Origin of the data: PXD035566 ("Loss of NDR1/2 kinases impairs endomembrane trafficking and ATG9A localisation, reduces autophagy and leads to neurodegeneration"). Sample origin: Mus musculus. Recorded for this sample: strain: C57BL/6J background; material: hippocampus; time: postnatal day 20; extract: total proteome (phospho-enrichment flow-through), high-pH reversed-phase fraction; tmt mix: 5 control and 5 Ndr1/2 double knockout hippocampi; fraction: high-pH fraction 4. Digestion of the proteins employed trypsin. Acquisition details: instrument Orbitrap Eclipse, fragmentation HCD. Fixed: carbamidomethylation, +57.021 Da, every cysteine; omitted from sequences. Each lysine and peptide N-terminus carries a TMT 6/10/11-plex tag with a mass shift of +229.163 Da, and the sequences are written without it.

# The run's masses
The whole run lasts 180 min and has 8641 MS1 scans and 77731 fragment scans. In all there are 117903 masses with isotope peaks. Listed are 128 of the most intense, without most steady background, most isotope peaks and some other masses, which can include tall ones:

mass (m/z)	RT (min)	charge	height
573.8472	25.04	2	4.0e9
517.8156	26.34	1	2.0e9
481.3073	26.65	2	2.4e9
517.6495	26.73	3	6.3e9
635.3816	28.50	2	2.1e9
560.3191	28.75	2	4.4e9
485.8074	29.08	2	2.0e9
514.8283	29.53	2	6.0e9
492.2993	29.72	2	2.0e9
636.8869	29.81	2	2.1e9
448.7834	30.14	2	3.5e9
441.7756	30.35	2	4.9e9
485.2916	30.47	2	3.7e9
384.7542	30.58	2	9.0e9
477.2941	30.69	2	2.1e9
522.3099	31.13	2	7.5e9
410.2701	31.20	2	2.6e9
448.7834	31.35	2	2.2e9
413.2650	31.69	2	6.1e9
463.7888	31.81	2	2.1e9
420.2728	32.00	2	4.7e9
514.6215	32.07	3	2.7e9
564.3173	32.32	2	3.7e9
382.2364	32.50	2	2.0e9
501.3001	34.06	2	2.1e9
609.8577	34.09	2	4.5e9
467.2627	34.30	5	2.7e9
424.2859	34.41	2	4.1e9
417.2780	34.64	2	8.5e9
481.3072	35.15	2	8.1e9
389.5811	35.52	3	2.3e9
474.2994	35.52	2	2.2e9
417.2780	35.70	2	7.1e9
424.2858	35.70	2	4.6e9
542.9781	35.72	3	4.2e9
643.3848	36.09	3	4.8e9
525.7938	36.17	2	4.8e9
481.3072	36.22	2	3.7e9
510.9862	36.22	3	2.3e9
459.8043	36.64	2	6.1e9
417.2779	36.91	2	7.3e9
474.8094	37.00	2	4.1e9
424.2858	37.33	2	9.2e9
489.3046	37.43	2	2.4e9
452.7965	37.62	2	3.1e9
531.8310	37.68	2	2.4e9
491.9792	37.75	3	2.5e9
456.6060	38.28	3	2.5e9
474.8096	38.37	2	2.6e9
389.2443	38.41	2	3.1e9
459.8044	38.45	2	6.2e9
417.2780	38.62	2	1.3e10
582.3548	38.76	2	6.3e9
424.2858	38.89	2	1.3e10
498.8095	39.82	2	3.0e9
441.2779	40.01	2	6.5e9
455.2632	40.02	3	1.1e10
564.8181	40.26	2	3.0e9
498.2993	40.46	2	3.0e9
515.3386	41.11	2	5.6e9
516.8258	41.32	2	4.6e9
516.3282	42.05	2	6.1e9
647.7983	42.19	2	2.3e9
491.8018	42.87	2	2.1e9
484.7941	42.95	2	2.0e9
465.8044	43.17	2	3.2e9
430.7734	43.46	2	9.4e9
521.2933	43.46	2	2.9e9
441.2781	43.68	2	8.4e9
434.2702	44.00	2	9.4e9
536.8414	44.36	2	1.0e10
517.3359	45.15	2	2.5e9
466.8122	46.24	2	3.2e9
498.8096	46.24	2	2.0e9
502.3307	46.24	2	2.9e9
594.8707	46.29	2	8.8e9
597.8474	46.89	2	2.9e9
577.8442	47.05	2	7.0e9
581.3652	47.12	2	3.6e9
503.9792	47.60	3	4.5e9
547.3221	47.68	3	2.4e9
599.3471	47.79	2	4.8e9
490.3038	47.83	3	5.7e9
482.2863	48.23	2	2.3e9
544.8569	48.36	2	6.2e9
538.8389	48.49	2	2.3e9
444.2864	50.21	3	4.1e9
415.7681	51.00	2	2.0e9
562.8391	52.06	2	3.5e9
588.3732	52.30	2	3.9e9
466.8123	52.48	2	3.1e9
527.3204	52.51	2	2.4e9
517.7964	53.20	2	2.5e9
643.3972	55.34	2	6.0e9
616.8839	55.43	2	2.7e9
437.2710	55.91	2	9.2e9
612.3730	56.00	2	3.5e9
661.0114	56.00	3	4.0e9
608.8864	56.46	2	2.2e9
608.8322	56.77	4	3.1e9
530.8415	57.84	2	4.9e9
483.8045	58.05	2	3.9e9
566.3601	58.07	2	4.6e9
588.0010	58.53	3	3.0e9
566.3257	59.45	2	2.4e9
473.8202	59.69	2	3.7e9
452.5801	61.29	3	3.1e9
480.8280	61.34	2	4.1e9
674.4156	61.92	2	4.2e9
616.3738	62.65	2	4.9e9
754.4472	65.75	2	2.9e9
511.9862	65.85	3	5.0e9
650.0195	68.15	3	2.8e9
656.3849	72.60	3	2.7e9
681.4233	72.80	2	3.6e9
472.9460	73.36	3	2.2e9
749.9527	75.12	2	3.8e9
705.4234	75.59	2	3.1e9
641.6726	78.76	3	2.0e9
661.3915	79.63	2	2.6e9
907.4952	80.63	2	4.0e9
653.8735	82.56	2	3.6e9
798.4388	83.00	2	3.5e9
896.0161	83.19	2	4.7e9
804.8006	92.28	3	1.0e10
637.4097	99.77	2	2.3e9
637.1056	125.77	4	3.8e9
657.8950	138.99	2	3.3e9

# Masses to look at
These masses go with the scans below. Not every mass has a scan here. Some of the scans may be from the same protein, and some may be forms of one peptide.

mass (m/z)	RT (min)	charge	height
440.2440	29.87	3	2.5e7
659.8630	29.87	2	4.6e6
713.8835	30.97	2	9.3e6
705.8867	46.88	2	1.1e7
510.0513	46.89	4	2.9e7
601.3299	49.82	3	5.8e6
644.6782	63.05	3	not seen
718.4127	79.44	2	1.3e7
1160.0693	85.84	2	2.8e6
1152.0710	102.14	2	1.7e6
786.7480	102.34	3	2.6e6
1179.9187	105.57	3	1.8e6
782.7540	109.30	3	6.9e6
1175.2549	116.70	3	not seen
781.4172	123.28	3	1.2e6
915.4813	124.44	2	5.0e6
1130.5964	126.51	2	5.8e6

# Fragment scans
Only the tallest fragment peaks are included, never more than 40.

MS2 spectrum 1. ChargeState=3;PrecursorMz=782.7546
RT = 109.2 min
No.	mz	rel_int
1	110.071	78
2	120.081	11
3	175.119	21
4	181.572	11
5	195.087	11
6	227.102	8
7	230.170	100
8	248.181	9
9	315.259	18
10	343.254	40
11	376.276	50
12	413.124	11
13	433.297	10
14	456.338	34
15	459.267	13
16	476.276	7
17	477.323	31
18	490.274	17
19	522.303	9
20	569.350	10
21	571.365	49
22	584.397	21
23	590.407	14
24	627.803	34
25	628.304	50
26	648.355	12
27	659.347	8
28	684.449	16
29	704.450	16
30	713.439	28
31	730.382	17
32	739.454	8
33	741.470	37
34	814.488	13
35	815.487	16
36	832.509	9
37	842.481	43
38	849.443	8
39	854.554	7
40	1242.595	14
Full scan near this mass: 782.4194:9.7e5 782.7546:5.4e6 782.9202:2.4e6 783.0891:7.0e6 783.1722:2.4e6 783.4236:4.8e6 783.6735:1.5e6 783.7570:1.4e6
Annotation: 376.276: y(1) +K; 477.323: y(2) +T; 590.407: y(3) +L; 704.450: y(4) +N; 832.509: y(5) +Q; 343.254: b(1) +L; 456.338: b(2) +L; 584.397: b(3) +Q; 713.439: b(4) +E; 842.481: b(5) +E; 490.274: b(6)(2+) +H; 627.803: b(8)(2+) +CD; 815.487: y(5)-NH3; 315.259: a(1); 814.488: a(5); 413.124: int. HCD; 110.071: immonium H; 120.081: immonium F; 230.170: tag ion; 628.304: b(8)(2+) isotope
Proposed sequence: LLQEEHCDIFQNLTK
Posterior probability: 99%
Protein: Phosphodiesterase (Pde4b, B1AWC9)

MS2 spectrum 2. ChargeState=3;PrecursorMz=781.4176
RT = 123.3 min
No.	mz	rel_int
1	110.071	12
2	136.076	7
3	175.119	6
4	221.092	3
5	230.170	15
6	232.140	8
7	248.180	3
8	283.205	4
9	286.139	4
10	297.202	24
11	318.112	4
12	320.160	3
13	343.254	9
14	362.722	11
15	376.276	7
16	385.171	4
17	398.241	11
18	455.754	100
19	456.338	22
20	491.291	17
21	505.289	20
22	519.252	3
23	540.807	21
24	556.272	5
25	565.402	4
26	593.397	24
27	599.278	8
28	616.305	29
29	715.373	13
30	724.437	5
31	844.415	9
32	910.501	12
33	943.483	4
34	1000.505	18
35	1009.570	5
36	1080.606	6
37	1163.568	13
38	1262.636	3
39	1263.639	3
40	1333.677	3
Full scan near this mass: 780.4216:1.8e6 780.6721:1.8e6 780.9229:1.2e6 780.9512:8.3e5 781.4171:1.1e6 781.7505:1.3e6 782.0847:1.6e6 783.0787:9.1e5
Annotation: 175.119: y(1) +R; 232.140: y(2) +G; 519.252: y(5) +GTE; 616.305: y(6) +P; 715.373: y(7) +V; 844.415: y(8) +E; 943.483: y(9) +V; 1000.505: y(10) +G; 1163.568: y(11) +Y; 1262.636: y(12) +V; 1333.677: y(13) +A; 343.254: b(1) +L; 456.338: b(2) +L; 593.397: b(3) +H; 297.202: b(3)(2+); 724.437: b(4) +M; 362.722: b(4)(2+); 398.241: b(5)(2+) +A; 910.501: b(6) +D; 455.754: b(6)(2+); 1009.570: b(7) +V; 505.289: b(7)(2+); 1080.606: b(8) +A; 540.807: b(8)(2+); 599.278: y(6)-NH3; 565.402: a(3); 221.092: int. YG; 286.139: int. ADV; 318.112: int. MAD; 320.160: int. VYG; 385.171: int. PGTE; 110.071: immonium H; 136.076: immonium Y; 230.170: tag ion; 1263.639: y(12) isotope
Proposed sequence: LLHMADVAVYGVEVPGTEGR
Posterior probability: 99%
Protein: Long-chain fatty acid transport protein 4 (Slc27a4, Q91VE0)

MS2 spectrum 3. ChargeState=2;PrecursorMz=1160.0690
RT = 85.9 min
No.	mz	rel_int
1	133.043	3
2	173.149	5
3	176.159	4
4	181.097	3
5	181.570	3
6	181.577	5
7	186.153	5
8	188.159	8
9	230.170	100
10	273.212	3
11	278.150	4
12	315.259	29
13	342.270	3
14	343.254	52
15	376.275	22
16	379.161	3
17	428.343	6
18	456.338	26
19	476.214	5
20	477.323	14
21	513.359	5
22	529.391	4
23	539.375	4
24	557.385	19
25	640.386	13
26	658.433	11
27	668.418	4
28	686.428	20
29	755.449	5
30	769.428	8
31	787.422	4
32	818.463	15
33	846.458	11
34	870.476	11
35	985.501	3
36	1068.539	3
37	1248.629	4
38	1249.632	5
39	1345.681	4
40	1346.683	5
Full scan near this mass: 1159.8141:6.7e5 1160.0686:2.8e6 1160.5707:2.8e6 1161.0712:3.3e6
Annotation: 376.275: y(1) +K; 477.323: y(2) +T; 640.386: y(3) +Y; 769.428: y(4) +E; 870.476: y(5) +T; 985.501: y(6) +D; 343.254: b(1) +L; 456.338: b(2) +L; 557.385: b(3) +T; 686.428: b(4) +E; 846.458: b(5) +C; 1068.539: y(7)-CH4SO; 539.375: b(3)-H2O; 668.418: b(4)-H2O; 315.259: a(1); 428.343: a(2); 529.391: a(3); 658.433: a(4); 818.463: a(5); 133.043: immonium C(cam); 230.170: tag ion
Proposed sequence: LLTECPPM[Oxidation]M[Oxidation]DTEYTK
Posterior probability: 99%
Protein: Exportin-2 (Cse1l, Q9ERK4)

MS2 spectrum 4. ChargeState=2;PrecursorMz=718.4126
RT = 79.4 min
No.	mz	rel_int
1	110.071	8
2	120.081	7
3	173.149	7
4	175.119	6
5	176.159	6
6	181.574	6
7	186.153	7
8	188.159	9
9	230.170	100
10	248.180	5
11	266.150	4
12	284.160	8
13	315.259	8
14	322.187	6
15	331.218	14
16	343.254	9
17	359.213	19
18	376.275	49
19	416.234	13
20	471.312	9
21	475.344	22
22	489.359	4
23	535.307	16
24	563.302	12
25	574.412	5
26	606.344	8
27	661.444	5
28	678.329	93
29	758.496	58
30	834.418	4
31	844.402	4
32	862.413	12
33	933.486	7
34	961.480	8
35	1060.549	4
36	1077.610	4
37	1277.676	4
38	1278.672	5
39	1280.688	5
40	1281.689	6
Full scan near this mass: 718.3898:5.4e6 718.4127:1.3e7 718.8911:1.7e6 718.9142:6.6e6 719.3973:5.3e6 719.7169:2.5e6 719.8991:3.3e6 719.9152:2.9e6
Annotation: 376.275: y(1) +K; 475.344: y(2) +V; 574.412: y(3) +V; 661.444: y(4) +S; 758.496: y(5) +P; 1077.610: y(8) +GFD; 359.213: b(1) +E; 416.234: b(2) +G; 563.302: b(3) +F; 678.329: b(4) +D; 862.413: b(6) +PS; 961.480: b(7) +V; 1060.549: b(8) +V; 844.402: b(6)-H2O; 331.218: a(1); 535.307: a(3); 834.418: a(6); 933.486: a(7); 266.150: int. PSV-H2O; 284.160: int. PSV; 120.081: immonium F; 230.170: tag ion
Proposed sequence: EGFDPSVVK
Posterior probability: 99%
Protein: Long-chain fatty acid transport protein 4 (Slc27a4, Q91VE0)

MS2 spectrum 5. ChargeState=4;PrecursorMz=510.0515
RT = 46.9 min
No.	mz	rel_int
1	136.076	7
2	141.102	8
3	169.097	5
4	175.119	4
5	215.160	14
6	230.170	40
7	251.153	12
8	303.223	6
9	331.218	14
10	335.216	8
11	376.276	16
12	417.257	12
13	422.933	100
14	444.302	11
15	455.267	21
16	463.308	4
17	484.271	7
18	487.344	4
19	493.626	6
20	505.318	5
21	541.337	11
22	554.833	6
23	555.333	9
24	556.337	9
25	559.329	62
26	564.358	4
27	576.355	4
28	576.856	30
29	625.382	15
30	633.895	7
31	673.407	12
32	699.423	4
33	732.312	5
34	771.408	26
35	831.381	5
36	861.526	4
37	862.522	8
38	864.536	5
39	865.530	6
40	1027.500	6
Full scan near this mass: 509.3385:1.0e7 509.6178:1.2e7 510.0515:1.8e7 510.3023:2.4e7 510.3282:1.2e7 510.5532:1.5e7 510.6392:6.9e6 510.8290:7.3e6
Annotation: 376.276: y(1) +K; 505.318: y(2) +E; 576.355: y(3) +A; 673.407: y(4) +P; 633.895: y(9)(2+); 422.933: y(9)(3+); 493.626: y(11)(3+) +PD; 331.218: b(1) +T; 444.302: b(2) +L; 559.329: b(3) +D; 771.408: b(5) +PD; 541.337: y(7)-NH3(2+); 576.856: y(8)-NH3(2+); 625.382: y(9)-NH3(2+); 303.223: a(1); 141.102: int. PA-CO; 169.097: int. PA; 230.170: tag ion
Proposed sequence: TLDPDPAIRRPAEK
Posterior probability: 99%
Protein: Exportin-2 (Cse1l, Q9ERK4)

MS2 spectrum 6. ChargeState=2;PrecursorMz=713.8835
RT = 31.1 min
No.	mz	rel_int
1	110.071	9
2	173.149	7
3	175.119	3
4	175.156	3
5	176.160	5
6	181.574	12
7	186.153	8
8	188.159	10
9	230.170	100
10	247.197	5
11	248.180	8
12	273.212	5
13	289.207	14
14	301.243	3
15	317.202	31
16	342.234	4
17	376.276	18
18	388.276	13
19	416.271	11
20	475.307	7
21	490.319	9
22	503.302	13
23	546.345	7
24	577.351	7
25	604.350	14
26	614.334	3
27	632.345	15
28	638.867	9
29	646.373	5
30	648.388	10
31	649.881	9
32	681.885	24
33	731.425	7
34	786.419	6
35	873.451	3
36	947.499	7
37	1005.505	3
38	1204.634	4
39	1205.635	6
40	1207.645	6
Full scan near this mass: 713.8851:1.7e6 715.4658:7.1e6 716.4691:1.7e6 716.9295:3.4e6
Annotation: 376.276: y(1) +K; 490.319: y(2) +N; 577.351: y(3) +S; 648.388: y(4) +A; 317.202: b(1) +S; 416.271: b(2) +V; 503.302: b(3) +S; 632.345: b(4) +E; 731.425: y(5)-CH4SO; 947.499: y(7)-CH4SO; 614.334: b(4)-H2O; 786.419: b(6)-CH4SO; 873.451: b(7)-CH4SO; 289.207: a(1); 388.276: a(2); 475.307: a(3); 604.350: a(4); 681.885: parent-CH4SO(2+); 230.170: tag ion
Proposed sequence: SVSEM[Oxidation]ASNK
Posterior probability: 99%
Protein: Phosphodiesterase (Pde4b, B1AWC9)

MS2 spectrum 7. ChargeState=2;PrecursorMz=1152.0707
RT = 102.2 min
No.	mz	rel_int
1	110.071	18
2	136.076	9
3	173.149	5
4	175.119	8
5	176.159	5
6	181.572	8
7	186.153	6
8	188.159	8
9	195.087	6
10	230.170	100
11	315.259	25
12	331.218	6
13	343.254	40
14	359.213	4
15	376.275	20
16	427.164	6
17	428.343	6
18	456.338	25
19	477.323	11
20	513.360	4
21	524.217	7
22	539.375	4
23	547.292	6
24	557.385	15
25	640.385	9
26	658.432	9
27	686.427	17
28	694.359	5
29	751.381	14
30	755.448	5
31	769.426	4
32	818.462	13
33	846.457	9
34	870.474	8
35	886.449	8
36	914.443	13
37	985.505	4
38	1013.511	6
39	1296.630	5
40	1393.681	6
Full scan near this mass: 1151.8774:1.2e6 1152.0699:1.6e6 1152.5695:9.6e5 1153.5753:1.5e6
Relative to scan 3, this peptide measures about 16.00 Da lighter. The peaks in common include scan 3's b(4), b(5), y(1), y(2), y(3), y(4), y(5) and y(6).
Annotation: 376.275: y(1) +K; 477.323: y(2) +T; 640.385: y(3) +Y; 769.426: y(4) +E; 870.474: y(5) +T; 985.505: y(6) +D; 343.254: b(1) +L; 456.338: b(2) +L; 557.385: b(3) +T; 686.427: b(4) +E; 846.457: b(5) +C; 1296.630: y(9)-CH4SO; 1393.681: y(10)-CH4SO; 539.375: b(3)-H2O; 315.259: a(1); 428.343: a(2); 658.432: a(4); 818.462: a(5); 136.076: immonium Y; 230.170: tag ion
Proposed sequence: LLTECPPM[Oxidation]MDTEYTK
Posterior probability: 50%
Other candidates: LLTECPPMM[Oxidation]DTEYTK [45%]
Protein: Exportin-2 (Cse1l, Q9ERK4)

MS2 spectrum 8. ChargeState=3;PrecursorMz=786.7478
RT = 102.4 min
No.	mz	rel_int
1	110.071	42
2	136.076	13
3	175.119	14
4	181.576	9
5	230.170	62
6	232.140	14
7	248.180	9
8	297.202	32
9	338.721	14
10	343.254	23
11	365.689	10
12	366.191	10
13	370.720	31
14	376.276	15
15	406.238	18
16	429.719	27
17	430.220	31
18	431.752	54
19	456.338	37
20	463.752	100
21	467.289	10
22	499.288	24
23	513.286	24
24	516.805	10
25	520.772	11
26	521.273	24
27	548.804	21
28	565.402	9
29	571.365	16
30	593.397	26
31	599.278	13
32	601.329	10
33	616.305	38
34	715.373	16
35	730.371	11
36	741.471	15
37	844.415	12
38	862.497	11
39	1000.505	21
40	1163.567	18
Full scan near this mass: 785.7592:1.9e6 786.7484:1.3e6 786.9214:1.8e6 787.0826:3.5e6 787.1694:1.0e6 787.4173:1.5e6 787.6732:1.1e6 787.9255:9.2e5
Against scan 2, the neutral mass is about 15.99 Da heavier. Recurring here: scan 2's b(3)(2+), y(1), y(2), y(6), y(7), y(8), y(10) and y(11). Shifted by that mass, divided by the ion's charge: that scan's b(4)(2+) to 370.720, b(5)(2+) to 406.238, b(6)(2+) to 463.752, b(7)(2+) to 513.286, b(8)(2+) to 548.804.
Annotation: 175.119: y(1) +R; 232.140: y(2) +G; 616.305: y(6); 715.373: y(7) +V; 844.415: y(8) +E; 1000.505: y(10) +GV; 1163.567: y(11) +Y; 343.254: b(1) +L; 456.338: b(2) +L; 593.397: b(3) +H; 297.202: b(3)(2+); 370.720: b(4)(2+) +M[Oxidation]; 406.238: b(5)(2+) +A; 463.752: b(6)(2+) +D; 513.286: b(7)(2+) +V; 548.804: b(8)(2+) +A; 599.278: y(6)-NH3; 862.497: b(6)-CH4SO; 565.402: a(3); 110.071: immonium H; 136.076: immonium Y; 230.170: tag ion
Proposed sequence: LLHM[Oxidation]ADVAVYGVEVPGTEGR
Posterior probability: 99%
Protein: Long-chain fatty acid transport protein 4 (Slc27a4, Q91VE0)

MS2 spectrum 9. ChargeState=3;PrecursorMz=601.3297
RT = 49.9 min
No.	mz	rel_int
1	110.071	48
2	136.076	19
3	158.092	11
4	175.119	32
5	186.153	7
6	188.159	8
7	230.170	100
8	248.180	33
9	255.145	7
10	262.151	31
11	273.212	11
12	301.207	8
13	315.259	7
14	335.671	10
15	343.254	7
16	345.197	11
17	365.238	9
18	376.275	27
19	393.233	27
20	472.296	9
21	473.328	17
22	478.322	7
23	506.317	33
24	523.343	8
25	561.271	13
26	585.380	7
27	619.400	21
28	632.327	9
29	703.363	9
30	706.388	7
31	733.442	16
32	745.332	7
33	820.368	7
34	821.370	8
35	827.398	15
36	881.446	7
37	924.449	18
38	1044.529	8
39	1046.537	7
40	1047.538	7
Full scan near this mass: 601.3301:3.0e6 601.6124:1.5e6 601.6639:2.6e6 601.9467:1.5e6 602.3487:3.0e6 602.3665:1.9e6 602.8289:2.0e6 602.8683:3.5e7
Annotation: 175.119: y(1) +R; 262.151: y(2) +S; 393.233: b(1) +Y; 506.317: b(2) +L; 619.400: b(3) +L; 733.442: b(4) +N; 158.092: y(1)-NH3; 827.398: y(7)-NH3; 924.449: y(8)-NH3; 365.238: a(1); 478.322: a(2); 136.076: immonium Y; 230.170: tag ion
Proposed sequence: YLLNQPPREAESR
Posterior probability: 99%
Protein: Long-chain fatty acid transport protein 4 (Slc27a4, Q91VE0)

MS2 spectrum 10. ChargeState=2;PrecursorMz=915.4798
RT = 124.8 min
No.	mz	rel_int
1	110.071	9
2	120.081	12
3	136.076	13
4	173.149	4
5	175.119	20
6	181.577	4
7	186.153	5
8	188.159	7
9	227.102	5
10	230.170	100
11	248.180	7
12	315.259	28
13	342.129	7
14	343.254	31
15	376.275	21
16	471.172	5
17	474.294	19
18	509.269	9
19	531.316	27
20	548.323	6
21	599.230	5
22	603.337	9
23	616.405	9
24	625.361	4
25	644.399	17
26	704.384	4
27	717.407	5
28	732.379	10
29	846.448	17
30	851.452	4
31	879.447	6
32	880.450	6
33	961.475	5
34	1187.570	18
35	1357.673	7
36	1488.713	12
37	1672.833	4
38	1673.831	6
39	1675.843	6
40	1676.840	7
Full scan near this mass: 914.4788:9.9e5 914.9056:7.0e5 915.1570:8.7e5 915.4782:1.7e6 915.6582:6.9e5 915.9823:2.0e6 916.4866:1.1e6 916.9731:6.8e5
Annotation: 376.275: y(1) +K; 548.323: y(3) +GD; 343.254: b(1) +I; 474.294: b(2) +M; 603.337: b(3) +E; 732.379: b(4) +E; 879.447: b(5) +F; 315.259: a(1); 704.384: a(4); 851.452: a(5); 120.081: immonium F; 230.170: tag ion; 880.450: b(5) isotope
Proposed sequence: IMEEFFQQGDK
Posterior probability: 99%
Protein: Phosphodiesterase (Pde4b, B1AWC9)

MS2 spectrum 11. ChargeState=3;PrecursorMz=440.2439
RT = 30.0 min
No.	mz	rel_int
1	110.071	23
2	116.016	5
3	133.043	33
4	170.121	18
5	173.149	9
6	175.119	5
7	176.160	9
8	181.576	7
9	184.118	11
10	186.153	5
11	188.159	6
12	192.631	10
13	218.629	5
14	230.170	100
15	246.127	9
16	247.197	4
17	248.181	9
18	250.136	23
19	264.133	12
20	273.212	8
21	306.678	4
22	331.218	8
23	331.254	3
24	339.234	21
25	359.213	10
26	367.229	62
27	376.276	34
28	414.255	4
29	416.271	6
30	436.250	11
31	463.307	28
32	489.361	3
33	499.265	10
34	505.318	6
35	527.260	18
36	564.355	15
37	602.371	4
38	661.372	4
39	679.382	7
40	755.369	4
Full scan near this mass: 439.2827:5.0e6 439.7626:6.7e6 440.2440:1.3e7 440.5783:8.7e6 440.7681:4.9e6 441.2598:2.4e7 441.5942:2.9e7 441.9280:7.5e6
Annotation: 376.276: y(1) +K; 463.307: y(2) +S; 564.355: y(3) +T; 679.382: y(4) +D; 367.229: b(1) +H; 184.118: b(1)(2+); 527.260: b(2) +C; 264.133: b(2)(2+); 755.369: b(4) +LD; 661.372: y(4)-H2O; 339.234: a(1); 499.265: a(2); 110.071: immonium H; 133.043: immonium C(cam); 230.170: tag ion
Proposed sequence: HCLDTSK
Posterior probability: 99%
Protein: Long-chain fatty acid transport protein 4 (Slc27a4, Q91VE0)

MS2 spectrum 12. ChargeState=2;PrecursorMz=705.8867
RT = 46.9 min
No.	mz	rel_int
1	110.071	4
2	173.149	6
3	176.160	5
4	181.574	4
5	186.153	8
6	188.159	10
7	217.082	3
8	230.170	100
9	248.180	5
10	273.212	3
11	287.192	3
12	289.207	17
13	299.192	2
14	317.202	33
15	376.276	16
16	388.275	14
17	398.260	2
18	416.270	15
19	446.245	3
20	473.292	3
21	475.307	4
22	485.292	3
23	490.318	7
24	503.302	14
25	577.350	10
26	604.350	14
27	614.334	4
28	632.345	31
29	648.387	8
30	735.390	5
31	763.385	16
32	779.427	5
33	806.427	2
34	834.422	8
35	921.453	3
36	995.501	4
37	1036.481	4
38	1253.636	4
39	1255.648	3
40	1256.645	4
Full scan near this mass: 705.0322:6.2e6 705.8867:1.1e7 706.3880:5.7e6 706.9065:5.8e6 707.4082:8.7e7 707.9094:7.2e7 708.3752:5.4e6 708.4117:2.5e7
Against scan 6, this peptide measures about 15.99 Da lighter. Recurring here: that scan's b(1), b(2), b(3), b(4), y(1), y(2), y(3) and y(4).
Annotation: 376.276: y(1) +K; 490.318: y(2) +N; 577.350: y(3) +S; 648.387: y(4) +A; 779.427: y(5) +M; 995.501: y(7) +SE; 317.202: b(1) +S; 416.270: b(2) +V; 503.302: b(3) +S; 632.345: b(4) +E; 763.385: b(5) +M; 834.422: b(6) +A; 921.453: b(7) +S; 473.292: y(2)-NH3; 398.260: b(2)-H2O; 485.292: b(3)-H2O; 614.334: b(4)-H2O; 289.207: a(1); 388.275: a(2); 475.307: a(3); 604.350: a(4); 735.390: a(5); 806.427: a(6); 217.082: int. SE; 230.170: tag ion
Proposed sequence: SVSEMASNK
Posterior probability: 99%
Protein: Phosphodiesterase (Pde4b, B1AWC9)

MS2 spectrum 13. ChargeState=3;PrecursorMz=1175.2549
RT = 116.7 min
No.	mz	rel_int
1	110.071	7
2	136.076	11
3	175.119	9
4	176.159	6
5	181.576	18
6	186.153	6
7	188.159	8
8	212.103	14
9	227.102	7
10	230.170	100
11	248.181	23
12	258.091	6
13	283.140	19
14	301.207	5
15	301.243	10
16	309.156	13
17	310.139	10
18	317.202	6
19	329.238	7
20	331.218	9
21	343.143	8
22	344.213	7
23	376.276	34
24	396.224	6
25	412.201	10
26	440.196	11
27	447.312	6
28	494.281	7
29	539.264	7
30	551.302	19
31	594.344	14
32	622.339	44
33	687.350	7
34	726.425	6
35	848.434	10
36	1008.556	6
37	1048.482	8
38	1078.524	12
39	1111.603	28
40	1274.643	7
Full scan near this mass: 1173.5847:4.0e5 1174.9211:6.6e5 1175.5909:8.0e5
Annotation: 175.119: y(1) +R; 726.425: y(7); 1008.556: y(10) +PGQ; 329.238: b(1) +V; 687.350: b(4) +NED; 1048.482: b(7) +TME; 1274.643: b(9) +LI; 301.243: a(1); 230.170: tag ion
Proposed sequence: VNEDTMELIRGPDGVCIPCQPGQPGQLVGR isolated at M+2
Posterior probability: 60%
Protein: Long-chain fatty acid transport protein 4 (Slc27a4, Q91VE0), if the peptide is right

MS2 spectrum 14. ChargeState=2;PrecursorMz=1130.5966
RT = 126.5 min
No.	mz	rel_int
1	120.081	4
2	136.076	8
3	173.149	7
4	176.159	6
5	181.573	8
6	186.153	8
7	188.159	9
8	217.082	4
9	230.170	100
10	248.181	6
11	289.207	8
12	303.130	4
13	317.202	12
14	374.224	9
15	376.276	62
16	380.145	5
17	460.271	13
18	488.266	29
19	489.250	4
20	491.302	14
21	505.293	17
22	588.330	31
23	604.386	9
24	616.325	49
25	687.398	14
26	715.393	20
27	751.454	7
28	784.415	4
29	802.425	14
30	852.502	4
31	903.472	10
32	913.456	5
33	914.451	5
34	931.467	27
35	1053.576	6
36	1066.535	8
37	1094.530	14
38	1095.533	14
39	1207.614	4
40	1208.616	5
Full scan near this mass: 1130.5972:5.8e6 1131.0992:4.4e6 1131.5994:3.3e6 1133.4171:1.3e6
Annotation: 376.276: y(1) +K; 491.302: y(2) +D; 604.386: y(3) +L; 751.454: y(4) +F; 852.502: y(5) +T; 1053.576: y(7) +SN; 317.202: b(1) +S; 374.224: b(2) +G; 488.266: b(3) +N; 616.325: b(4) +Q; 715.393: b(5) +V; 802.425: b(6) +S; 931.467: b(7) +E; 1094.530: b(8) +Y; 1207.614: b(9) +I; 784.415: b(6)-H2O; 913.456: b(7)-H2O; 289.207: a(1); 460.271: a(3); 588.330: a(4); 687.398: a(5); 903.472: a(7); 1066.535: a(8); 217.082: int. SE; 303.130: int. SNT; 380.145: int. SEY; 120.081: immonium F; 136.076: immonium Y; 230.170: tag ion; 1095.533: b(8) isotope; 1208.616: b(9) isotope
Proposed sequence: SGNQVSEYISNTFLDK
Posterior probability: 99%
Protein: Phosphodiesterase (Pde4b, B1AWC9) (or a close relative)

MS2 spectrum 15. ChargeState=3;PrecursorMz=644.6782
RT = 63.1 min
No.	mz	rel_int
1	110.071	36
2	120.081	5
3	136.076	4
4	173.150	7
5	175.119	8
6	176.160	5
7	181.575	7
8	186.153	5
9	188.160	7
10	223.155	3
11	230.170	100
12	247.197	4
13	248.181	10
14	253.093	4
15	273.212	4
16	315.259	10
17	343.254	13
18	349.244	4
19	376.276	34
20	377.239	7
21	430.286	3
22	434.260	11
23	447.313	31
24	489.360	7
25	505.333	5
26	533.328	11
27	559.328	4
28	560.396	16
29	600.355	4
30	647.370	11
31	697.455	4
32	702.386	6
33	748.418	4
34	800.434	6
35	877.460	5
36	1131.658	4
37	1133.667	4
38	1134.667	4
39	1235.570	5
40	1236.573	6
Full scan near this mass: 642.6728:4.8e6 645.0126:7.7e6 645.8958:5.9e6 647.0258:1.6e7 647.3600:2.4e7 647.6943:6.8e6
Annotation: 376.276: y(1) +K; 447.313: y(2) +A; 560.396: y(3) +L; 697.455: y(4) +H; 377.239: b(1) +F; 434.260: b(2) +G; 533.328: b(3) +V; 647.370: b(4) +N; 748.418: b(5) +T; 877.460: b(6) +E; 1235.570: b(9) +NED; 430.286: y(2)-NH3; 349.244: a(1); 505.333: a(3); 253.093: int. DH; 110.071: immonium H; 120.081: immonium F; 230.170: tag ion; 1236.573: b(9) isotope
Proposed sequence: FGVNTENEDHLAK
Posterior probability: 99%
Protein: Phosphodiesterase (Pde4b, B1AWC9)

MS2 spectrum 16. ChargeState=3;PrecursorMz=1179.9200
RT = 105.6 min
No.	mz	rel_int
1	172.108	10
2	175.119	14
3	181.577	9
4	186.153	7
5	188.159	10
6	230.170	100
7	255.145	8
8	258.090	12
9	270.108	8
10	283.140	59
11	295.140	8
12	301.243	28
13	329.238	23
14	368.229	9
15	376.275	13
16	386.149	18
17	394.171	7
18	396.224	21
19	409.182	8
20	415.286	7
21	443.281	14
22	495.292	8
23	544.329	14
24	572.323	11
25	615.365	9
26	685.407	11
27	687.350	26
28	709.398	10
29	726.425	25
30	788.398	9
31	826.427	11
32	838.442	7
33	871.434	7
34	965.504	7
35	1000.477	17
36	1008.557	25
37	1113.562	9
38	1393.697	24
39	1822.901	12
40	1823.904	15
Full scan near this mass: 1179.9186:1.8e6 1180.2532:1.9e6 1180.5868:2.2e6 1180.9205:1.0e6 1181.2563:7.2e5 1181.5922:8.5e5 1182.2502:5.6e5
Annotation: 175.119: y(1) +R; 726.425: y(7); 1008.557: y(10) +PGQ; 1393.697: y(13) +PCQ; 1822.901: y(17); 329.238: b(1) +V; 443.281: b(2) +N; 572.323: b(3) +E; 687.350: b(4) +D; 788.398: b(5) +T; 709.398: y(7)-NH3; 871.434: b(6)-CH4SO; 1000.477: b(7)-CH4SO; 1113.562: b(8)-CH4SO; 301.243: a(1); 415.286: a(2); 544.329: a(3); 270.108: int. GPD; 283.140: int. QPG; 386.149: int. PCQ; 396.224: int. PGQL; 495.292: int. PGQLV; 230.170: tag ion; 1823.904: y(17) isotope
Proposed sequence: VNEDTM[Oxidation]ELIRGPDGVCIPCQPGQPGQLVGR
Posterior probability: 90%
Protein: Long-chain fatty acid transport protein 4 (Slc27a4, Q91VE0)

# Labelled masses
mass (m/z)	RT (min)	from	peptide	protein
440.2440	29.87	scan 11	HCLDTSK	Slc27a4
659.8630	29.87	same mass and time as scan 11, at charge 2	HCLDTSK	Slc27a4
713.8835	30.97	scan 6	SVSEM[Oxidation]ASNK	Pde4b
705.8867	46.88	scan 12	SVSEMASNK	Pde4b
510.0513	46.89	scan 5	TLDPDPAIRRPAEK	Cse1l
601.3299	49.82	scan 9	YLLNQPPREAESR	Slc27a4
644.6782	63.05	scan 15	FGVNTENEDHLAK	Pde4b
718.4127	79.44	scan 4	EGFDPSVVK	Slc27a4
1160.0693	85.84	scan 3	LLTECPPM[Oxidation]M[Oxidation]DTEYTK	Cse1l
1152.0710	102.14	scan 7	LLTECPPM[Oxidation]MDTEYTK (site uncertain)	Cse1l
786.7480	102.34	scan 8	LLHM[Oxidation]ADVAVYGVEVPGTEGR	Slc27a4
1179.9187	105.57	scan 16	VNEDTM[Oxidation]ELIRGPDGVCIPCQPGQPGQLVGR	Slc27a4
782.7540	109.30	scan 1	LLQEEHCDIFQNLTK	Pde4b
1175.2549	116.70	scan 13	VNEDTMELIRGPDGVCIPCQPGQPGQLVGR isolated at M+2 (uncertain)	Slc27a4, if the peptide is right
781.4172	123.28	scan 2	LLHMADVAVYGVEVPGTEGR	Slc27a4
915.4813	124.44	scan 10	IMEEFFQQGDK	Pde4b
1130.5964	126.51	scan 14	SGNQVSEYISNTFLDK	Pde4b (or a close relative)

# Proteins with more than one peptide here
- Scans 1, 6, 10, 12, 14 and 15: 5 peptides of Phosphodiesterase (Pde4b, B1AWC9). These scans cover residues 241-249, 267-282, 328-340, 486-500 and 582-592 of its 736 residues. 1 of the peptides could also come from a close relative.
- Scans 2, 4, 8, 9, 11 and 16: 5 peptides of Long-chain fatty acid transport protein 4 (Slc27a4, Q91VE0). These scans cover residues 167-173, 340-352, 421-450, 528-547 and 604-612 of its 643 residues. Scan 13 may belong here too.
- Scans 3, 5 and 7: 2 peptides of Exportin-2 (Cse1l, Q9ERK4). These scans cover residues 18-31 and 849-863 of its 971 residues.